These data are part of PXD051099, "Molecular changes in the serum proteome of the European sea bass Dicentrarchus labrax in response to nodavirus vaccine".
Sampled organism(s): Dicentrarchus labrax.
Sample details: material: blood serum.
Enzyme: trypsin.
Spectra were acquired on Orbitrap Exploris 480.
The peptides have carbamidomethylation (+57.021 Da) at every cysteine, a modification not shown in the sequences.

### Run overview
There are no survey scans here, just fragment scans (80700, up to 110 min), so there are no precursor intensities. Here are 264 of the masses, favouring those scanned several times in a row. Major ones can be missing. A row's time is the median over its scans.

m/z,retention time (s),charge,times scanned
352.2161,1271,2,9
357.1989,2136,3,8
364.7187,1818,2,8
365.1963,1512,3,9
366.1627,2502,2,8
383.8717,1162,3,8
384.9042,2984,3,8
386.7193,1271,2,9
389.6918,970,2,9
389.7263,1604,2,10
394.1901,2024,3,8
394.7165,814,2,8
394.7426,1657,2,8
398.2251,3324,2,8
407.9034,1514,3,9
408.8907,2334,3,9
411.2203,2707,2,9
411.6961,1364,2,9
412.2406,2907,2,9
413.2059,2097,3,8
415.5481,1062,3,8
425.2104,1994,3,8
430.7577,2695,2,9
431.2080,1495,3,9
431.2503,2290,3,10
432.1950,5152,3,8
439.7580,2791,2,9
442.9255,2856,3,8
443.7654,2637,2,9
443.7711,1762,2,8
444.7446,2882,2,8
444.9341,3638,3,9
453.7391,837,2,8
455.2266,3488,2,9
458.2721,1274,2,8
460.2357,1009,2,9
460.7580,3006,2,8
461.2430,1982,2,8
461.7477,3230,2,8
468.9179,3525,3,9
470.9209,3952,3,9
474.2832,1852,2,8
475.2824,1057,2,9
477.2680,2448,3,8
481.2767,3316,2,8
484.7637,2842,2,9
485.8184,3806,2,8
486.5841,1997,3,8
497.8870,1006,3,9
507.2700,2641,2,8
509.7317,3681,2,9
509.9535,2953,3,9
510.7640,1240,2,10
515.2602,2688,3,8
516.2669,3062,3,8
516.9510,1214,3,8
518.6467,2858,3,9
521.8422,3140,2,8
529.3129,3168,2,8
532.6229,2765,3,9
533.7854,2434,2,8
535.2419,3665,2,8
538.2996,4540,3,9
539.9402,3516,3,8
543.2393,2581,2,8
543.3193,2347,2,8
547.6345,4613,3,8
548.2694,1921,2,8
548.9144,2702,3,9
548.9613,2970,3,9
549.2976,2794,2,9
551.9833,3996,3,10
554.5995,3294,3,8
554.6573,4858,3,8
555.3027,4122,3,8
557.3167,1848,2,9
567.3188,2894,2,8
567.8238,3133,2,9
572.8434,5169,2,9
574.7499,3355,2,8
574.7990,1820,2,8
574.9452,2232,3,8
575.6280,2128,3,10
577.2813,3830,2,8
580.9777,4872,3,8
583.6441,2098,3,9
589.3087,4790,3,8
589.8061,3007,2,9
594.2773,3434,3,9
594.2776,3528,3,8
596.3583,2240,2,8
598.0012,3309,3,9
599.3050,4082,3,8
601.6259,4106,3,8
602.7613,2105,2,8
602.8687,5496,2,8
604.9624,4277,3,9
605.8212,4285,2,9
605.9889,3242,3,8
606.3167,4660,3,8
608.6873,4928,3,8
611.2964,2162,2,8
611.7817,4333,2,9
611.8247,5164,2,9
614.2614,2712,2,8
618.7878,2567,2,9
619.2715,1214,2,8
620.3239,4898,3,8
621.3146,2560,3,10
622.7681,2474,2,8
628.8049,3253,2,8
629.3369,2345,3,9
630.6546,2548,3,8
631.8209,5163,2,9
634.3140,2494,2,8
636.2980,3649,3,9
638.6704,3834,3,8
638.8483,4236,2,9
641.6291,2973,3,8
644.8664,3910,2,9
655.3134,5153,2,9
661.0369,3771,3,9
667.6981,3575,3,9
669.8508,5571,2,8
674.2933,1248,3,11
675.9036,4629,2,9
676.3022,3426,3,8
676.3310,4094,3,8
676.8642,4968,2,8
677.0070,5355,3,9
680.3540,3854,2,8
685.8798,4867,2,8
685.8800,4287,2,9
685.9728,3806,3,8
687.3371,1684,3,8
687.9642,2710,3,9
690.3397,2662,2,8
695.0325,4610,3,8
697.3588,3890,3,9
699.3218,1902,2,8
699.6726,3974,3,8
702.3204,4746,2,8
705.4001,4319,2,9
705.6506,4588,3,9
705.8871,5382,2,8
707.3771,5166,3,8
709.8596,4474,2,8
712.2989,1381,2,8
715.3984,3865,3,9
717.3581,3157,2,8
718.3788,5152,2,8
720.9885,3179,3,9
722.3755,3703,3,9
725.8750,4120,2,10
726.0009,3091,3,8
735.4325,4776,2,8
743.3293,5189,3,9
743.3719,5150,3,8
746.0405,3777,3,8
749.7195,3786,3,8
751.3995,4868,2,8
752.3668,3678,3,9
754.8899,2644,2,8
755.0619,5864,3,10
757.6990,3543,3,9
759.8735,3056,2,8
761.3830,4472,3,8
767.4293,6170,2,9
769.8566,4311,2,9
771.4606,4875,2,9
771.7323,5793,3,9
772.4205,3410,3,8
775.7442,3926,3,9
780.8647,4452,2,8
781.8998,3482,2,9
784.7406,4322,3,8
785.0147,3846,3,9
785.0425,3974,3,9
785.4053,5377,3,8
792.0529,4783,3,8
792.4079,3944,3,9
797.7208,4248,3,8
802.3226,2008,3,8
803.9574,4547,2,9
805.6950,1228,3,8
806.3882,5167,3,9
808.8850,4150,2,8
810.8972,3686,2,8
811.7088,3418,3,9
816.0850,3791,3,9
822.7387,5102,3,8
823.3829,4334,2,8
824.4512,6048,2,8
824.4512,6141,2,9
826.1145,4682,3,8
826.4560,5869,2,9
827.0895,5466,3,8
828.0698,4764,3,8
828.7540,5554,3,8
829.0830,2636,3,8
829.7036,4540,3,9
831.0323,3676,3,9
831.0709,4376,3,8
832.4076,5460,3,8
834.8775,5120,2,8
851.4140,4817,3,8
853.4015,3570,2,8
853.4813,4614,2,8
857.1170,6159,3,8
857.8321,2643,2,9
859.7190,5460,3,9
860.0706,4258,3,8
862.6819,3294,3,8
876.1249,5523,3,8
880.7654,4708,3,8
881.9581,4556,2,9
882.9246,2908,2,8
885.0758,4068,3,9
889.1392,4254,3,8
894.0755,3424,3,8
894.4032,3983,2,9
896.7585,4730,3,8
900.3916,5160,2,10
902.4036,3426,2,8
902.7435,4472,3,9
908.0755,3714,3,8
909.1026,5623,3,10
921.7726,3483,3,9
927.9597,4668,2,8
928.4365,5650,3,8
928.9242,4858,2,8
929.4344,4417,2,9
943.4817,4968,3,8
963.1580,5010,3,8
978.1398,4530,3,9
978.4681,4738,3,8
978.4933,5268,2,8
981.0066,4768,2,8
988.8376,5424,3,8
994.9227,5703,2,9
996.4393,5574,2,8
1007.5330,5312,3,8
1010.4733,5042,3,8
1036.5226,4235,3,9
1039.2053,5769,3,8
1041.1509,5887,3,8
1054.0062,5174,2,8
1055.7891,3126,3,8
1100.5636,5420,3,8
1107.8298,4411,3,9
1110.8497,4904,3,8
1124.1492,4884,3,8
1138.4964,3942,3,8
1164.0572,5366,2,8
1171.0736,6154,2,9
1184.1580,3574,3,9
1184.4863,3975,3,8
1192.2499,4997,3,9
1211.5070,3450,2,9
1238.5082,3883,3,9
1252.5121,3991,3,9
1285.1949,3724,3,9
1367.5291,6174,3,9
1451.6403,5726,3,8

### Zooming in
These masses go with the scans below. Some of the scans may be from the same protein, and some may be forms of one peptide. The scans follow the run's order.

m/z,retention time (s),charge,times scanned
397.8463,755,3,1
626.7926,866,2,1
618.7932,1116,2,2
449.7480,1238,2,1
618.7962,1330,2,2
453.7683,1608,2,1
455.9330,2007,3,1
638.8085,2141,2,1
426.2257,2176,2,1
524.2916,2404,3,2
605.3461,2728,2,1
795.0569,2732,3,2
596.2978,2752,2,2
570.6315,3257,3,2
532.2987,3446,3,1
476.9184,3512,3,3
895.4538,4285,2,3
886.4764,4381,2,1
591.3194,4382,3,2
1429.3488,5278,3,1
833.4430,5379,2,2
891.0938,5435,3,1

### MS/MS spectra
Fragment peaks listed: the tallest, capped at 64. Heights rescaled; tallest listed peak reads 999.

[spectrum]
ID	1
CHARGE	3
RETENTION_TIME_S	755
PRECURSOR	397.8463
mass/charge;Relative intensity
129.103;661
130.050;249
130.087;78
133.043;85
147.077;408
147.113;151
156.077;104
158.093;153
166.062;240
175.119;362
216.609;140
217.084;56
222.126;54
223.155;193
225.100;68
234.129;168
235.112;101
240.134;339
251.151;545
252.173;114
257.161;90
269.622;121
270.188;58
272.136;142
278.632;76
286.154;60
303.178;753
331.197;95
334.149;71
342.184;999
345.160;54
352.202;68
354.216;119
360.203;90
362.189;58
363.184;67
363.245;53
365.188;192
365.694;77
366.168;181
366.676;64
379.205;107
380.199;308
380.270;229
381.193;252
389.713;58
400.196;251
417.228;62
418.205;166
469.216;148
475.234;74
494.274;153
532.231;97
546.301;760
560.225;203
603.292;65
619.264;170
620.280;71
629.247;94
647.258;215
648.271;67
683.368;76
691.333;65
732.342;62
Candidate: HQGHEQDGQR (0.90)
Protein: Selenoprotein P N-terminal domain-containing protein (A0A8C4H8X1)
Explained peaks: y1-NH3+ = 158.093, y1+ = 175.119, y2-NH3+ = 286.154, y2+ = 303.178, y3+ = 360.203, y6++ = 366.676, y4+ = 475.234, y5+ = 603.292, y6+ = 732.342

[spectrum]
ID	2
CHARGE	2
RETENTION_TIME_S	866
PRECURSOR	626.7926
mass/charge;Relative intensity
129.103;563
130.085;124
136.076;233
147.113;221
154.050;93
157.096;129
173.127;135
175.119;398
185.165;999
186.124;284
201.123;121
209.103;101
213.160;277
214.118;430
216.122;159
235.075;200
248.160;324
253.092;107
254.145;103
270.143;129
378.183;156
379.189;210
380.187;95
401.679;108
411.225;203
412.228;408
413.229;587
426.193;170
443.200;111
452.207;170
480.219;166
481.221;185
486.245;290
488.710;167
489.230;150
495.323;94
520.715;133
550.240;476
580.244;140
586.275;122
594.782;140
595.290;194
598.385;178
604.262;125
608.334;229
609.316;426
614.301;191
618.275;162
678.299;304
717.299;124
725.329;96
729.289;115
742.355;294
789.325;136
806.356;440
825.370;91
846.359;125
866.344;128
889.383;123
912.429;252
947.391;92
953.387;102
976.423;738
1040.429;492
Candidate: VISM[+15.9949]QQGGNM[+15.9949]R (0.99)
Protein: creatine kinase (ckma, A0A8C4GJ74)
Explained peaks: y1+ = 175.119, a2+ = 185.165, b2+ = 213.160, y5-CH4SO+ = 486.245, y9++ = 520.715, y5+ = 550.240, y6-CH4SO+ = 614.301, prec-NH3++ = 618.275, y6+ = 678.299, b7-H2O+ = 742.355, y7-NH3+ = 789.325, y7+ = 806.356, y8+ = 953.387, y9-CH4SO+ = 976.423, y9+ = 1040.429

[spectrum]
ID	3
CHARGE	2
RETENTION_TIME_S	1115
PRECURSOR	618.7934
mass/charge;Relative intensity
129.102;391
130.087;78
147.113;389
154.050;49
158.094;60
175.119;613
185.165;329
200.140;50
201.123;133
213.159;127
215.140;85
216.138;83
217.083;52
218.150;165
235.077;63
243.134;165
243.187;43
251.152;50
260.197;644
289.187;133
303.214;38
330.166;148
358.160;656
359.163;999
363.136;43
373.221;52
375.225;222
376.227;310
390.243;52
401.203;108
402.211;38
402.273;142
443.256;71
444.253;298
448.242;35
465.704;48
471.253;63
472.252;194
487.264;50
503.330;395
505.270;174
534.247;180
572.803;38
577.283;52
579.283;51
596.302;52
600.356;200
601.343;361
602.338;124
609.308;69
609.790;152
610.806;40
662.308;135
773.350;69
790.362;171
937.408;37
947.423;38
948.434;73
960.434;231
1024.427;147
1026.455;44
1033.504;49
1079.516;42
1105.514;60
Compared with scan 2, the neutral mass is about 16.00 Da lighter. The peaks in common include scan 2's b2+ and y1+. Moved by the same mass: scan 2's y5+ to 534.247, y6+ to 662.308, y7+ to 790.362, y8+ to 937.408, y9+ to 1024.427.
Candidate: VISM[+15.9949]QQGGNMR (0.99)
Protein: creatine kinase (ckma, A0A8C4GJ74)
Explained peaks: y1-NH3+ = 158.094, y1+ = 175.119, a2+ = 185.165, b2+ = 213.159, y5+ = 534.247, prec-H2O++ = 609.790, y6+ = 662.308, y7-NH3+ = 773.350, y7+ = 790.362, y8+ = 937.408, y9-CH4SO+ = 960.434, y9+ = 1024.427

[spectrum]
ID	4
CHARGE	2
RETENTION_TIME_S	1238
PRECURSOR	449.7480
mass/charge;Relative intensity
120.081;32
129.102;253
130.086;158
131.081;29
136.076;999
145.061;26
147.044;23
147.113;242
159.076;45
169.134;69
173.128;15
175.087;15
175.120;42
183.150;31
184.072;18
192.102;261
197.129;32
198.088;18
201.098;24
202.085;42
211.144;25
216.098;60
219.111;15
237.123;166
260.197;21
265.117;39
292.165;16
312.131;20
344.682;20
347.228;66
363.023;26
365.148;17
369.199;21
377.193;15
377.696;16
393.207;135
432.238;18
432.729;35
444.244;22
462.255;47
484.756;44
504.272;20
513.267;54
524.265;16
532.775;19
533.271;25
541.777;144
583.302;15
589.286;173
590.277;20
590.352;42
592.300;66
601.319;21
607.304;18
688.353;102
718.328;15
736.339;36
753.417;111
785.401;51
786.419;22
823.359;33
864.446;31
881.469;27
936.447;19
Candidate: LPVGYHGR (0.99)
Protein: Fumarylacetoacetase (fah, A0A8C4E9U9)
Explained peaks: imm Y = 136.076, y1+ = 175.120, a2+ = 183.150, b2+ = 211.144, y6++ = 344.682, y3+ = 369.199, y7++ = 393.207, y5+ = 589.286, y6+ = 688.353, y7+ = 785.401

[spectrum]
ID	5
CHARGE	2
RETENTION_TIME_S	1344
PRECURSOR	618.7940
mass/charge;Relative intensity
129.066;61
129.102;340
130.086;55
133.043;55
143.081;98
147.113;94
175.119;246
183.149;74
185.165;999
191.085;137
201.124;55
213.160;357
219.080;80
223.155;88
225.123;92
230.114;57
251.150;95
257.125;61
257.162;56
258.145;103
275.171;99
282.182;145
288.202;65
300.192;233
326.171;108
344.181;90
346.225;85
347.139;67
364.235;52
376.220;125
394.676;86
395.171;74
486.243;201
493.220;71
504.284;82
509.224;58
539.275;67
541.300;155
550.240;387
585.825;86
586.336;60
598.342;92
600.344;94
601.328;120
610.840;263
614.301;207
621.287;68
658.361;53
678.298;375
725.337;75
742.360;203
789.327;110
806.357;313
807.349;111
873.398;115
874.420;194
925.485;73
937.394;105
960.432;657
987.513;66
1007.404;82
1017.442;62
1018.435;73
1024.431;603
The same precursor as scan 3, but 4 min later. A modification may sit on another residue here, which would move the fragments between the two sites. Shared peaks include that scan's b2+, y1+, y8+ and y9+.
Candidate: VISMQQGGNM[+15.9949]R (0.99)
Protein: creatine kinase (ckma, A0A8C4GJ74)
Explained peaks: y1+ = 175.119, a2+ = 185.165, int. SM-CO = 191.085, int. IS = 201.124, b2+ = 213.160, int. SM = 219.080, int. QQ = 257.125, b3-H2O+ = 282.182, b3+ = 300.192, int. SMQ = 347.139, y7-NH3++ = 395.171, y5-CH4SO+ = 486.243, y4+ = 493.220, y5+ = 550.240, y6-CH4SO+ = 614.301, y6+ = 678.298, y7-CH4SO+ = 742.360, y7-NH3+ = 789.327, y7+ = 806.357, y8-CH4SO+ = 873.398, y8+ = 937.394, y9-CH4SO+ = 960.432, y9-NH3+ = 1007.404, y9+ = 1024.431

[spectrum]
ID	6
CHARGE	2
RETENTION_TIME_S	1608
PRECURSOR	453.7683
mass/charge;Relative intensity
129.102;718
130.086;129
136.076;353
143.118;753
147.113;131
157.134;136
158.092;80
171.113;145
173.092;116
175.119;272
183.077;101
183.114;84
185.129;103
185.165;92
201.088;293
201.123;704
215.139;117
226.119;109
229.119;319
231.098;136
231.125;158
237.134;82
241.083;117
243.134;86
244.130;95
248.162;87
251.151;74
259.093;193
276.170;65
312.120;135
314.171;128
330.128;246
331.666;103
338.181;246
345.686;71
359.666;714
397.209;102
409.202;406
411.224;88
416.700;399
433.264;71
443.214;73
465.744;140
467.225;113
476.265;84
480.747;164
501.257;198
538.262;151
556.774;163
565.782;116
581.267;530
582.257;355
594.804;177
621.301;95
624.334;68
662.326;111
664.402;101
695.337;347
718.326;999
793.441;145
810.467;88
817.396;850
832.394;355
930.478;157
Candidate: unknown

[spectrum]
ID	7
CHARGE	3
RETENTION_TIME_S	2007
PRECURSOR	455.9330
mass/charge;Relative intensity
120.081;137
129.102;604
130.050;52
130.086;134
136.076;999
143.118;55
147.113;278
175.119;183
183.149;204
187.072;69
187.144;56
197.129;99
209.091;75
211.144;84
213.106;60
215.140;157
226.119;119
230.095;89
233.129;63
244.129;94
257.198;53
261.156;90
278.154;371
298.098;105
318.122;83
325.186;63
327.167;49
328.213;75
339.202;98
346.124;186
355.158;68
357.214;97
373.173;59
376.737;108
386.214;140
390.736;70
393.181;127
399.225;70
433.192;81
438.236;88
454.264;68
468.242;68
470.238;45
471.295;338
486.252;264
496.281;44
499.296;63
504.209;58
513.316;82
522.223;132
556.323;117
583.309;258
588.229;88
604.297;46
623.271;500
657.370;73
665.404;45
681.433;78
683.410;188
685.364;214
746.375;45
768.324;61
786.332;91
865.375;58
Candidate: RTQLGEPIPINK (0.99)
Protein: Fumarylacetoacetase (fah, A0A8C4E9U9)
Explained peaks: y1-H2O+ = 129.102, y1-NH3+ = 130.086, y1+ = 147.113, y2-NH3+ = 244.129, y2+ = 261.156, y3-NH3+ = 357.214, b3+ = 386.214, y4-NH3+ = 454.264, y4+ = 471.295, b4+ = 499.296, b5+ = 556.323, a6+ = 657.370, y6+ = 681.433, b6+ = 685.364

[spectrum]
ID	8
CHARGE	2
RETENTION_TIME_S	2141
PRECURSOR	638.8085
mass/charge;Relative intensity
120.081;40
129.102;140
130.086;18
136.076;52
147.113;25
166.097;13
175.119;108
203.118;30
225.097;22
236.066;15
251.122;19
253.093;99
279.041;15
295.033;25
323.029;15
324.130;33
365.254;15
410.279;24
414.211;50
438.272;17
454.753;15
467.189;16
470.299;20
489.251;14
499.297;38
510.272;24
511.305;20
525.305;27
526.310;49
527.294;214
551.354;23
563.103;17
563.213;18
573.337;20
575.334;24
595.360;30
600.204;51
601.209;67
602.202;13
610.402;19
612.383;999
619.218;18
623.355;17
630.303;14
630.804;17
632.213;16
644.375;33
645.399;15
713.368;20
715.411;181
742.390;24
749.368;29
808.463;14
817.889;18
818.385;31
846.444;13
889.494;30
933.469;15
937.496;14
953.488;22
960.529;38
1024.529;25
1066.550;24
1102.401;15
Candidate: DHATNVGIM[+15.9949]FR (0.90)
Protein: Fumarylacetoacetase (fah, A0A8C4E9U9)
Explained peaks: imm F = 120.081, y1+ = 175.119, a2+ = 225.097, b2+ = 253.093, b3+ = 324.130, y5-CH4SO+ = 575.334, y8-CH4SO+ = 889.494, y8+ = 953.488, y9-CH4SO+ = 960.529, y9+ = 1024.529

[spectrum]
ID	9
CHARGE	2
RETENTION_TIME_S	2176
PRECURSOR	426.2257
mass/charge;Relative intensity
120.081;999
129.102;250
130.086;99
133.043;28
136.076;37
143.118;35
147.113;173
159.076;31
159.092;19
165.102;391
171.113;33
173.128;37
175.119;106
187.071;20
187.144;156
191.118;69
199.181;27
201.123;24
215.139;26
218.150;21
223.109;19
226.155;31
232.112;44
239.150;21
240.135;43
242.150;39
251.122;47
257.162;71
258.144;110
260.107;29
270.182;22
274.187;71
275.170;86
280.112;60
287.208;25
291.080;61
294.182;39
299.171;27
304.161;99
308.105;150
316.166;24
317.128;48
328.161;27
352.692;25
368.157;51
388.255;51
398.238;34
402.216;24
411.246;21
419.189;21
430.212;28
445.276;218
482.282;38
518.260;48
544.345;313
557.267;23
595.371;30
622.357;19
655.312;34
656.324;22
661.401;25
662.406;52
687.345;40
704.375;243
Candidate: FCVGLQK (0.99)
Protein: creatine kinase (ckma, A0A8C4GJ74)
Explained peaks: imm F = 120.081, y1-H2O+ = 129.102, y1-NH3+ = 130.086, imm C(cam) = 133.043, int. GL-CO = 143.118, y1+ = 147.113, int. GL = 171.113, int. CV-CO = 232.112, int. LQ = 242.150, y2-H2O+ = 257.162, y2-NH3+ = 258.144, int. CV = 260.107, int. VGL = 270.182, y2+ = 275.170, a2+ = 280.112, int. GLQ = 299.171, b2+ = 308.105, int. CVG = 317.128, y6++ = 352.692, y3+ = 388.255, int. VGLQ = 398.238, int. CVGL = 430.212, y4+ = 445.276, y5+ = 544.345, y6-NH3+ = 687.345, y6+ = 704.375

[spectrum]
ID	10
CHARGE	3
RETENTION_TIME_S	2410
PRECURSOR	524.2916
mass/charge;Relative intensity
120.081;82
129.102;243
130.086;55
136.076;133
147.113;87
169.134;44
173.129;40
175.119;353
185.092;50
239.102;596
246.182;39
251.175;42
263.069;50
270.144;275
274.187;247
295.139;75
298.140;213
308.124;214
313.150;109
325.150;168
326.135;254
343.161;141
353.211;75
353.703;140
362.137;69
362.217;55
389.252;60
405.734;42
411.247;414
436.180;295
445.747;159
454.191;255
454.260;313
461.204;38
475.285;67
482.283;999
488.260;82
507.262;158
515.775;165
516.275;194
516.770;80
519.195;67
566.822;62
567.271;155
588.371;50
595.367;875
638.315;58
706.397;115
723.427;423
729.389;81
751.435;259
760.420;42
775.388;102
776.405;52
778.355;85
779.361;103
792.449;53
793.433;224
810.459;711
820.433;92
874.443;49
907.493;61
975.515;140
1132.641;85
Candidate: LSTHPKFEEILTR (0.90)
Protein: creatine kinase (ckma, A0A8C4GJ74)
Explained peaks: imm F = 120.081, a2+ = 173.129, y1+ = 175.119, y3+ = 389.252, y9++ = 566.822, y12++ = 729.389, y6+ = 760.420, b7-H2O+ = 793.433, y7+ = 907.493, y9+ = 1132.641

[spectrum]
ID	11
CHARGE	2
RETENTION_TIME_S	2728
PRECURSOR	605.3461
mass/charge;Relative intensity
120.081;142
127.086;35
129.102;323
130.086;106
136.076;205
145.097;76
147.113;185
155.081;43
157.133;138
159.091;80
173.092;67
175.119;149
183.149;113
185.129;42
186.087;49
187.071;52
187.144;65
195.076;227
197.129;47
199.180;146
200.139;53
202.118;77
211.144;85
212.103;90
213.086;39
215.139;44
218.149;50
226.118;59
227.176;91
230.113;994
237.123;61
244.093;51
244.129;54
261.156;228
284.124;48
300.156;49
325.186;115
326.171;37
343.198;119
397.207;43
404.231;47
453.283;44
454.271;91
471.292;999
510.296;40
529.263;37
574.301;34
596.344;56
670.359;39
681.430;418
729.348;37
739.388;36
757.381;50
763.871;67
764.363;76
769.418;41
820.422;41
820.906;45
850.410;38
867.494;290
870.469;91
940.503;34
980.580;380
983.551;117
Against scan 7, the neutral mass is about 156.10 Da lighter. Shared peaks include that scan's y1+, y2+, y4+ and y6+. Shifted by that mass: that scan's b3+ to 230.113 (b2+ here), b4+ to 343.198 (b3+ here), b6+ to 529.263 (b5+ here).
Candidate: TQLGEPIPINK (0.99)
Protein: Fumarylacetoacetase (fah, A0A8C4E9U9)
Explained peaks: y1-H2O+ = 129.102, y1-NH3+ = 130.086, y1+ = 147.113, int. PI-CO = 183.149, int. GE = 187.071, a2+ = 202.118, int. PI = 211.144, b2-H2O+ = 212.103, b2-NH3+ = 213.086, b2+ = 230.113, y2-NH3+ = 244.129, y2+ = 261.156, int. GEP = 284.124, int. LGE = 300.156, b3-H2O+ = 325.186, b3-NH3+ = 326.171, b3+ = 343.198, int. LGEP = 397.207, y4-H2O+ = 453.283, y4+ = 471.292, b5+ = 529.263, prec-H2O++ = 596.344, y6+ = 681.430, y8+ = 867.494, y9+ = 980.580

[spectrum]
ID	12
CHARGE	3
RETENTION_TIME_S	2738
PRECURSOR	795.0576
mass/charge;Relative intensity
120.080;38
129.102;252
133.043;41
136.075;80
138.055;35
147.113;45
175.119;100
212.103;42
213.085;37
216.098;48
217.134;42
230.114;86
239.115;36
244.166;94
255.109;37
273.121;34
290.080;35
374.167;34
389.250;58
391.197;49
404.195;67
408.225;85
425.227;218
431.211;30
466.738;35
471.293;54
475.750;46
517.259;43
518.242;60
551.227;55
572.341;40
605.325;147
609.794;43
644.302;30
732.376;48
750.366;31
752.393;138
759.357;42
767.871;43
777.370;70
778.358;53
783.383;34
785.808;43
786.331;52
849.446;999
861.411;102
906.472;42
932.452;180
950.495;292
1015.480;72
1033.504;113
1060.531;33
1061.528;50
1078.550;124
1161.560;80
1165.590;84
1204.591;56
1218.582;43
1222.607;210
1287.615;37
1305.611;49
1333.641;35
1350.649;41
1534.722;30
Candidate: KVGSVTCEATQGSQTPFSETLR (0.75) or another sequence or form (0.25)
Explained peaks: imm F = 120.080, imm C(cam) = 133.043, y1+ = 175.119, int. TQ-H2O = 212.103, int. SQ = 216.098, int. TQ = 230.114, int. QGS-H2O = 255.109, int. QGS = 273.121, int. CE = 290.080, int. TQGS = 374.167, y3+ = 389.250, y7++ = 425.227, b8++ = 431.211, b5+ = 471.293, y8++ = 475.750, b10++ = 517.259, b6+ = 572.341, y5+ = 605.325, b12++ = 609.794, b13-H2O++ = 644.302, b7+ = 732.376, y6+ = 752.393, b15-NH3++ = 759.357, b15++ = 767.871, y7+ = 849.446, b8+ = 861.411, b9+ = 932.452, y8+ = 950.495, b10-H2O+ = 1015.480, b10+ = 1033.504, y9-NH3+ = 1061.528, y9+ = 1078.550, b11+ = 1161.560, y10+ = 1165.590, y11-H2O+ = 1204.591, b12+ = 1218.582, y11+ = 1222.607, b13-H2O+ = 1287.615, b13+ = 1305.611, y12-NH3+ = 1333.641, b15+ = 1534.722

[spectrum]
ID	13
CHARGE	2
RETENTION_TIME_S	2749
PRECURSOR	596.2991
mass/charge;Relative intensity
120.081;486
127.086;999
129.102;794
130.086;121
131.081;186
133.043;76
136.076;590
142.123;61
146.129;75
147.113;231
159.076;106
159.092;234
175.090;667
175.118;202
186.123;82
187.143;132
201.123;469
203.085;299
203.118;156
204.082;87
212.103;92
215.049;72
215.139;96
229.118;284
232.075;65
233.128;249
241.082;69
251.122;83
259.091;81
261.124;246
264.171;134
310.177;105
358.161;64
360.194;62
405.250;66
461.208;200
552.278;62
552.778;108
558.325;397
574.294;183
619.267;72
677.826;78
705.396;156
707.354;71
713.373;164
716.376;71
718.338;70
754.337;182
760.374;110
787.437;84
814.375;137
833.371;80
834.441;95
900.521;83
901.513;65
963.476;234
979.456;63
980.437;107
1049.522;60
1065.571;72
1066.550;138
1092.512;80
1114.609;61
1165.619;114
Candidate: VEEEFPNLSK (0.99)
Protein: creatine kinase (ckma, A0A8C4GJ74)
Explained peaks: imm F = 120.081, y1-H2O+ = 129.102, y1-NH3+ = 130.086, y1+ = 147.113, a2+ = 201.123, b2+ = 229.118, b3+ = 358.161, y5+ = 558.325, y6+ = 705.396, y7+ = 834.441, y8+ = 963.476, y9+ = 1092.512

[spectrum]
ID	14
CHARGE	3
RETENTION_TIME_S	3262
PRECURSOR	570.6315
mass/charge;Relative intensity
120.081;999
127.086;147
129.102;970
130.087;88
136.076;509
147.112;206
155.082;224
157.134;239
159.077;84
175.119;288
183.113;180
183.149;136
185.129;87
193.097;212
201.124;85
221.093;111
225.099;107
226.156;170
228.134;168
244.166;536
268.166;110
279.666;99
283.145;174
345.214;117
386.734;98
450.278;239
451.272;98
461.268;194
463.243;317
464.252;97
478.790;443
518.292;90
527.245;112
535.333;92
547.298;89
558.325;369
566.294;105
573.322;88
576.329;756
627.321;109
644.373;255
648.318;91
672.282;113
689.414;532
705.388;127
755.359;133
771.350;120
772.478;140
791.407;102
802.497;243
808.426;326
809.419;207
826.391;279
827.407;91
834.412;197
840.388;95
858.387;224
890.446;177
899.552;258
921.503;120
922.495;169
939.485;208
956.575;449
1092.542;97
Compared with scan 13, this peptide measures about 518.29 Da heavier. Recurring here: scan 13's y1+, y5+ and y6+.
Candidate: LNYKVEEEFPNLSK (0.90)
Protein: creatine kinase (ckma, A0A8C4GJ74)
Explained peaks: imm F = 120.081, y1-H2O+ = 129.102, y1-NH3+ = 130.087, imm Y = 136.076, y1+ = 147.112, b2+ = 228.134, y5++ = 279.666, y4+ = 461.268, y5+ = 558.325, y6+ = 705.388, y9+ = 1092.542

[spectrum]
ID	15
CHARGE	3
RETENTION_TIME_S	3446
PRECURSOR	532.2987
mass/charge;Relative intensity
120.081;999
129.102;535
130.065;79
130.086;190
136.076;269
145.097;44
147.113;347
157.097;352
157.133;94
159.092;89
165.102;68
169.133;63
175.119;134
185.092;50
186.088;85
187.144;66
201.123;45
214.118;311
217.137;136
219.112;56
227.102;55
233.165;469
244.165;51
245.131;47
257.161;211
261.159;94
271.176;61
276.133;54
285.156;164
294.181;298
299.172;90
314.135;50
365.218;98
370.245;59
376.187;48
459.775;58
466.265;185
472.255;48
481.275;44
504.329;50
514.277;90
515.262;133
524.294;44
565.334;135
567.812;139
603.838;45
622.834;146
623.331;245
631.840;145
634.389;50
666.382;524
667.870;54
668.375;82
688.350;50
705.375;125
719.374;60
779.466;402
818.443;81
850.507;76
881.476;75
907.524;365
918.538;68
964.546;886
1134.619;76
Candidate: KIKNGDFILSSTSGK (0.10) or AGVHVKLPNMSKNAK as its M+1 isotope (0.10) or AGVHVKLPNMSKN[+0.9840]AK (0.10) or another sequence or form (0.70)
Explained peaks (best match): imm F = 120.081, y1-H2O+ = 129.102, y1-NH3+ = 130.086, y1+ = 147.113, b5++ = 271.176

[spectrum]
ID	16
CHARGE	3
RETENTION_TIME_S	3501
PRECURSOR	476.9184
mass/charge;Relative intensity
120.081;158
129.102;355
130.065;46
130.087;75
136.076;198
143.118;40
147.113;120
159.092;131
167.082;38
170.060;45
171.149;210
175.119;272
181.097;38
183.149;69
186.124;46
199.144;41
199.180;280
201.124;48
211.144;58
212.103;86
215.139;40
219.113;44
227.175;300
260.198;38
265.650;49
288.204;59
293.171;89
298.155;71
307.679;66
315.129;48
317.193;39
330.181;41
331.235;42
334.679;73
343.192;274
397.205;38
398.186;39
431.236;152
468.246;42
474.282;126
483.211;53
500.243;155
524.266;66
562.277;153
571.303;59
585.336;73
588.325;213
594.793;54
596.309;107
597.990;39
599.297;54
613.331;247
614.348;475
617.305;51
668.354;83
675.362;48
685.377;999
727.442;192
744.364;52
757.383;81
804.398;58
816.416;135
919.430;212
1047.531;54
Candidate: GKENALMPNWLR (0.98)
Protein: Fumarylacetoacetase (fah, A0A8C4E9U9)
Explained peaks: imm W = 159.092, y1+ = 175.119, b2+ = 186.124, int. PN = 212.103, y2+ = 288.204, int. ENA = 315.129, y5-NH3++ = 334.679, y5++ = 343.192, y3+ = 474.282, b5+ = 500.243, y4-NH3+ = 571.303, a6+ = 585.336, y4+ = 588.325, b6-NH3+ = 596.309, b6+ = 613.331, y5-NH3+ = 668.354, y5+ = 685.377, b7+ = 744.364, y6+ = 816.416

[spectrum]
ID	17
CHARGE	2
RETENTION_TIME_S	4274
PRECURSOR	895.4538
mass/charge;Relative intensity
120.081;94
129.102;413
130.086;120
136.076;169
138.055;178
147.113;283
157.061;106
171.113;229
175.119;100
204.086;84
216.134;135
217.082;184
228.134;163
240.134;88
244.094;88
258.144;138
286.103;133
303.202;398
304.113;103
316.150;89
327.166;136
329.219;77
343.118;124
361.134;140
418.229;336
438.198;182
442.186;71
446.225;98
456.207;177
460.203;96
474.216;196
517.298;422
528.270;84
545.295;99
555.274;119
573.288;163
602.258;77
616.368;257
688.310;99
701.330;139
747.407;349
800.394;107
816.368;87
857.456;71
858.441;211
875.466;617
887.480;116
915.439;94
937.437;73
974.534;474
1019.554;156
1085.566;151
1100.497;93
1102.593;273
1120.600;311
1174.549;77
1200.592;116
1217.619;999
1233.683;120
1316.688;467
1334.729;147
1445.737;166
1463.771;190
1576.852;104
Candidate: LGSSEVDQVQMVVDGVK (0.99)
Protein: a variant or close relative of creatine kinase (ckma, A0A8C4GJ74)
Explained peaks: y1-H2O+ = 129.102, y1-NH3+ = 130.086, y1+ = 147.113, b2+ = 171.113, int. SE = 217.082, int. QV = 228.134, b3-H2O+ = 240.134, int. DQ = 244.094, b3+ = 258.144, int. SSE-H2O = 286.103, y3+ = 303.202, int. SSE = 304.113, int. SEV = 316.150, b4-H2O+ = 327.166, int. GSSE = 361.134, y4+ = 418.229, a5+ = 446.225, b5-H2O+ = 456.207, b5+ = 474.216, y5+ = 517.298, a6+ = 545.295, b6-H2O+ = 555.274, b6+ = 573.288, y6+ = 616.368, b7+ = 688.310, y7+ = 747.407, b8+ = 816.368, y8-H2O+ = 857.456, y8-NH3+ = 858.441, y8+ = 875.466, b9+ = 915.439, y9+ = 974.534, y10-NH3+ = 1085.566, y10+ = 1102.593, b11+ = 1174.549, y11-NH3+ = 1200.592, y11+ = 1217.619, y12+ = 1316.688, y13+ = 1445.737

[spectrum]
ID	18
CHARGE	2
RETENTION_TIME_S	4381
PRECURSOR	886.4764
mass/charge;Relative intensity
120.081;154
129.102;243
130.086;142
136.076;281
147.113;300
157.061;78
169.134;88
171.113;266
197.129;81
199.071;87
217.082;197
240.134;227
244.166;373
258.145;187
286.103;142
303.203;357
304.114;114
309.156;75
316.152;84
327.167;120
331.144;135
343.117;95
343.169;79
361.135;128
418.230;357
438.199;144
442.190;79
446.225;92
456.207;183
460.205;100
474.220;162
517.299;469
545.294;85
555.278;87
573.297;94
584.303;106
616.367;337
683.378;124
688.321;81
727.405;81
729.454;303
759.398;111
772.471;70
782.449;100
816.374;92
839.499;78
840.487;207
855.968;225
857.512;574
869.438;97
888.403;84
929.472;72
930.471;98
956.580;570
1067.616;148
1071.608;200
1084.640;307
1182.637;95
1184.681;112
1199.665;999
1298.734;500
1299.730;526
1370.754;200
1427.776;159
Candidate: LGSSEVDQVQLVVDGVK (0.99)
Protein: creatine kinase (ckma, A0A8C4GJ74)
Explained peaks: y1-H2O+ = 129.102, y1-NH3+ = 130.086, y1+ = 147.113, b2+ = 171.113, int. SE-H2O = 199.071, int. SE = 217.082, b3-H2O+ = 240.134, b3+ = 258.145, int. SSE-H2O = 286.103, y3+ = 303.203, int. SSE = 304.114, int. SEV = 316.152, b4-H2O+ = 327.167, int. GSSE = 361.135, y4+ = 418.230, a5+ = 446.225, b5-H2O+ = 456.207, b5+ = 474.220, y5+ = 517.299, b6-H2O+ = 555.278, y6+ = 616.367, b7+ = 688.321, y7+ = 729.454, b8+ = 816.374, y8-H2O+ = 839.499, y8-NH3+ = 840.487, y8+ = 857.512, y9+ = 956.580, y10-NH3+ = 1067.616, y10+ = 1084.640, y11-NH3+ = 1182.637, y11+ = 1199.665, y12+ = 1298.734, y12+ isotope = 1299.730, y13+ = 1427.776

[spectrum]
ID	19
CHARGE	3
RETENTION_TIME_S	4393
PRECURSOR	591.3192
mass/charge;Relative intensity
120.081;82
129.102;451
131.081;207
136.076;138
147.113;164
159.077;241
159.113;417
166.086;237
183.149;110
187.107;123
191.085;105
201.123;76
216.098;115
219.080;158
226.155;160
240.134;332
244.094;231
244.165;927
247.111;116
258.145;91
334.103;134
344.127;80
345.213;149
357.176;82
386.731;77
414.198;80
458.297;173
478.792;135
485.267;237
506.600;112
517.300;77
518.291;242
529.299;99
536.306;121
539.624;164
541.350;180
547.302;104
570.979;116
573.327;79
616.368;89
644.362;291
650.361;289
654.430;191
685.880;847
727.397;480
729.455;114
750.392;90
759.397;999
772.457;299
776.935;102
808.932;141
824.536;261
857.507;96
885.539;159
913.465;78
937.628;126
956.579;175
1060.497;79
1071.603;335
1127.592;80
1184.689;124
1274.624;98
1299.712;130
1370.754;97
Same neutral mass as scan 18, in a different charge state and at about the same time. Shared peaks include scan 18's b3+, y1+, y5+, y6+, y7+, y8+ and y9+.
Candidate: LGSSEVDQVQLVVDGVK (0.90)
Protein: creatine kinase (ckma, A0A8C4GJ74)
Explained peaks: y1-H2O+ = 129.102, y1+ = 147.113, b3-H2O+ = 240.134, b3+ = 258.145, y9++ = 478.792, y5+ = 517.300, y6+ = 616.368, y7+ = 729.455, y8+ = 857.507, y9+ = 956.579
Probably co-isolated: ASVM[+15.9949]ADIDALKADITPK (3+), giving b2+ = 159.077, y2+ = 244.165, y3+ = 345.213, y4+ = 458.297, y5+ = 573.327, y6+ = 644.362, y7+ = 772.457, y8+ = 885.539, y10+ = 1071.603, y11+ = 1184.689, y12+ = 1299.712, y13+ = 1370.754

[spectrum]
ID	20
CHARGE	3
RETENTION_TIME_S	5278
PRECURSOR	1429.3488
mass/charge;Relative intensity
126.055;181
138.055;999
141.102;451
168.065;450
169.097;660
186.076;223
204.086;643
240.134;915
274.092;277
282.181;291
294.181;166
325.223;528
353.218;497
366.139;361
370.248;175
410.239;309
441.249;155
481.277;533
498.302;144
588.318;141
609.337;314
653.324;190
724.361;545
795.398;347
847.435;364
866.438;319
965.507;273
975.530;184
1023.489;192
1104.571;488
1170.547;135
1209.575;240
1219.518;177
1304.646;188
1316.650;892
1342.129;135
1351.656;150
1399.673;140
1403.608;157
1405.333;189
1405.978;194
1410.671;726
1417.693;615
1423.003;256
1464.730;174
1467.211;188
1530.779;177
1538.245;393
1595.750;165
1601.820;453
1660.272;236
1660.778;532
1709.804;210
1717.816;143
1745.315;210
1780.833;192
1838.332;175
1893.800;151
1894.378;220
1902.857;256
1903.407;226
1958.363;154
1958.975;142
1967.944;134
Candidate: SVSLSSYELSSLFFTGDYTDFYSSRDHATNVGIMFRGK as its M+1 isotope (0.60) or another sequence or form (0.40)
Protein: Fumarylacetoacetase (fah, A0A8C4E9U9), if the peptide is right
Explained peaks: b2-H2O+ = 169.097, y11-H2O++ = 588.318, b7+ = 724.361, prec-H2O+++ = 1423.003, y14+ = 1601.820, y29++ = 1660.272, y29++ isotope = 1660.778

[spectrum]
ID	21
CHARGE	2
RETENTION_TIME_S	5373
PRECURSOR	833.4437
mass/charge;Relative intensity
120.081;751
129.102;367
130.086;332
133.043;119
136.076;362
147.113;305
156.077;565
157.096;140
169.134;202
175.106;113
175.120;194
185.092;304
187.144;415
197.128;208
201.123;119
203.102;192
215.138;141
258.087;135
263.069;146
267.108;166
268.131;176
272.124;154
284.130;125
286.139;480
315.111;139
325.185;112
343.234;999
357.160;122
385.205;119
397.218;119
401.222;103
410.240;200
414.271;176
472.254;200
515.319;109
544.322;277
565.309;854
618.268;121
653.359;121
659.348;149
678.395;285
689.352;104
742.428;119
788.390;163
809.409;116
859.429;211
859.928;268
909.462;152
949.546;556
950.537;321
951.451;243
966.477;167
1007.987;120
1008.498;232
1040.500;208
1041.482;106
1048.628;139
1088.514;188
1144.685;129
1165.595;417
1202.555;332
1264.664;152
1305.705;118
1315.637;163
Candidate: VGFGPCVGTILPALQH (0.99)
Protein: Fumarylacetoacetase (fah, A0A8C4E9U9)
Explained peaks: imm F = 120.081, a2+ = 129.102, imm C(cam) = 133.043, y1+ = 156.077, b2+ = 157.096, y2-NH3+ = 267.108, y2+ = 284.130, int. GPC = 315.111, int. PCV = 357.160, y3+ = 397.218, int. PALQ = 410.240, y5+ = 565.309, b6+ = 618.268, y12++ = 653.359, y6+ = 678.395, y9+ = 949.546, y10+ = 1048.628, y12+ = 1305.705

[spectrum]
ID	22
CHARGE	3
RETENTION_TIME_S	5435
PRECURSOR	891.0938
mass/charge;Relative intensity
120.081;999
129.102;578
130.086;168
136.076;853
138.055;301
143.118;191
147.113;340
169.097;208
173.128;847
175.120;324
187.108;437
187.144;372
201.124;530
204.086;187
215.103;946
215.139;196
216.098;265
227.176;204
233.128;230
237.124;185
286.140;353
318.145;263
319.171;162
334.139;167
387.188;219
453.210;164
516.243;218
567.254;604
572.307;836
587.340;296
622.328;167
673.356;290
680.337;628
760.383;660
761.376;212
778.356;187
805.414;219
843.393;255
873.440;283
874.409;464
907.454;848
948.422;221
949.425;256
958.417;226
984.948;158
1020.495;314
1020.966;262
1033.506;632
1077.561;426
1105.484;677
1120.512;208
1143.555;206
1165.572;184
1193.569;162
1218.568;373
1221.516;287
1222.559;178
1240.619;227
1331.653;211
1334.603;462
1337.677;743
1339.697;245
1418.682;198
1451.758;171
Candidate: VDATSDFSFHNLPYGIFSTPDNVK (0.99)
Protein: Fumarylacetoacetase (fah, A0A8C4E9U9)
Explained peaks: imm F = 120.081, y1-H2O+ = 129.102, y1-NH3+ = 130.086, imm Y = 136.076, y1+ = 147.113, a2+ = 187.108, b2+ = 215.103, b3+ = 286.140, int. PYG = 318.145, b4+ = 387.188, y5+ = 572.307, y6+ = 673.356, y7+ = 760.383, b16-NH3++ = 874.409, y8+ = 907.454, y18-NH3++ = 1033.506, y10+ = 1077.561, y21++ = 1193.569, b11+ = 1221.516, y11+ = 1240.619, b12+ = 1334.603, y12+ = 1337.677

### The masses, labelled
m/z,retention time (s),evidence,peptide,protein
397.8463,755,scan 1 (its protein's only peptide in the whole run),HQGHEQDGQR,Selenoprotein P N-terminal domain-containing protein (A0A8C4H8X1) (rests on one peptide)
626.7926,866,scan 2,VISM[+15.9949]QQGGNM[+15.9949]R,ckma
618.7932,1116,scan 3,VISM[+15.9949]QQGGNMR,ckma
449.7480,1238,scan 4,LPVGYHGR,fah
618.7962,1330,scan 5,VISMQQGGNM[+15.9949]R,ckma
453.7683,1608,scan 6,not assigned,-
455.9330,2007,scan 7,RTQLGEPIPINK,fah
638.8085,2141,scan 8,DHATNVGIM[+15.9949]FR,fah
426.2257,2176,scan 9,FCVGLQK,ckma
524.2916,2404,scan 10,LSTHPKFEEILTR,ckma
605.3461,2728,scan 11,TQLGEPIPINK,fah
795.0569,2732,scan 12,KVGSVTCEATQGSQTPFSETLR (uncertain),-
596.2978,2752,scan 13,VEEEFPNLSK,ckma
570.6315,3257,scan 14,LNYKVEEEFPNLSK,ckma
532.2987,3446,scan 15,KIKNGDFILSSTSGK (only a guess),-
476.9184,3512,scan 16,GKENALMPNWLR,fah
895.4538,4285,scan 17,LGSSEVDQVQMVVDGVK,a variant or close relative of ckma
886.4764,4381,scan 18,LGSSEVDQVQLVVDGVK,ckma
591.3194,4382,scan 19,LGSSEVDQVQLVVDGVK,ckma
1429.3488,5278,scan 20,SVSLSSYELSSLFFTGDYTDFYSSRDHATNVGIMFRGK as its M+1 isotope (uncertain),"fah, if the peptide is right"
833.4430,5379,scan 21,VGFGPCVGTILPALQH,fah
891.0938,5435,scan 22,VDATSDFSFHNLPYGIFSTPDNVK,fah

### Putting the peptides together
- Scans 2, 3, 5, 9, 10, 13, 14, 17, 18 and 19: 7 peptides of creatine kinase (ckma, A0A8C4GJ74) or of its close relatives.
- Scans 4, 7, 8, 11, 16, 21 and 22: 7 peptides of Fumarylacetoacetase (fah, A0A8C4E9U9). These scans cover residues 27-50, 152-182, 229-240 and 423-438 of its 438 residues. Scan 20 may belong here too.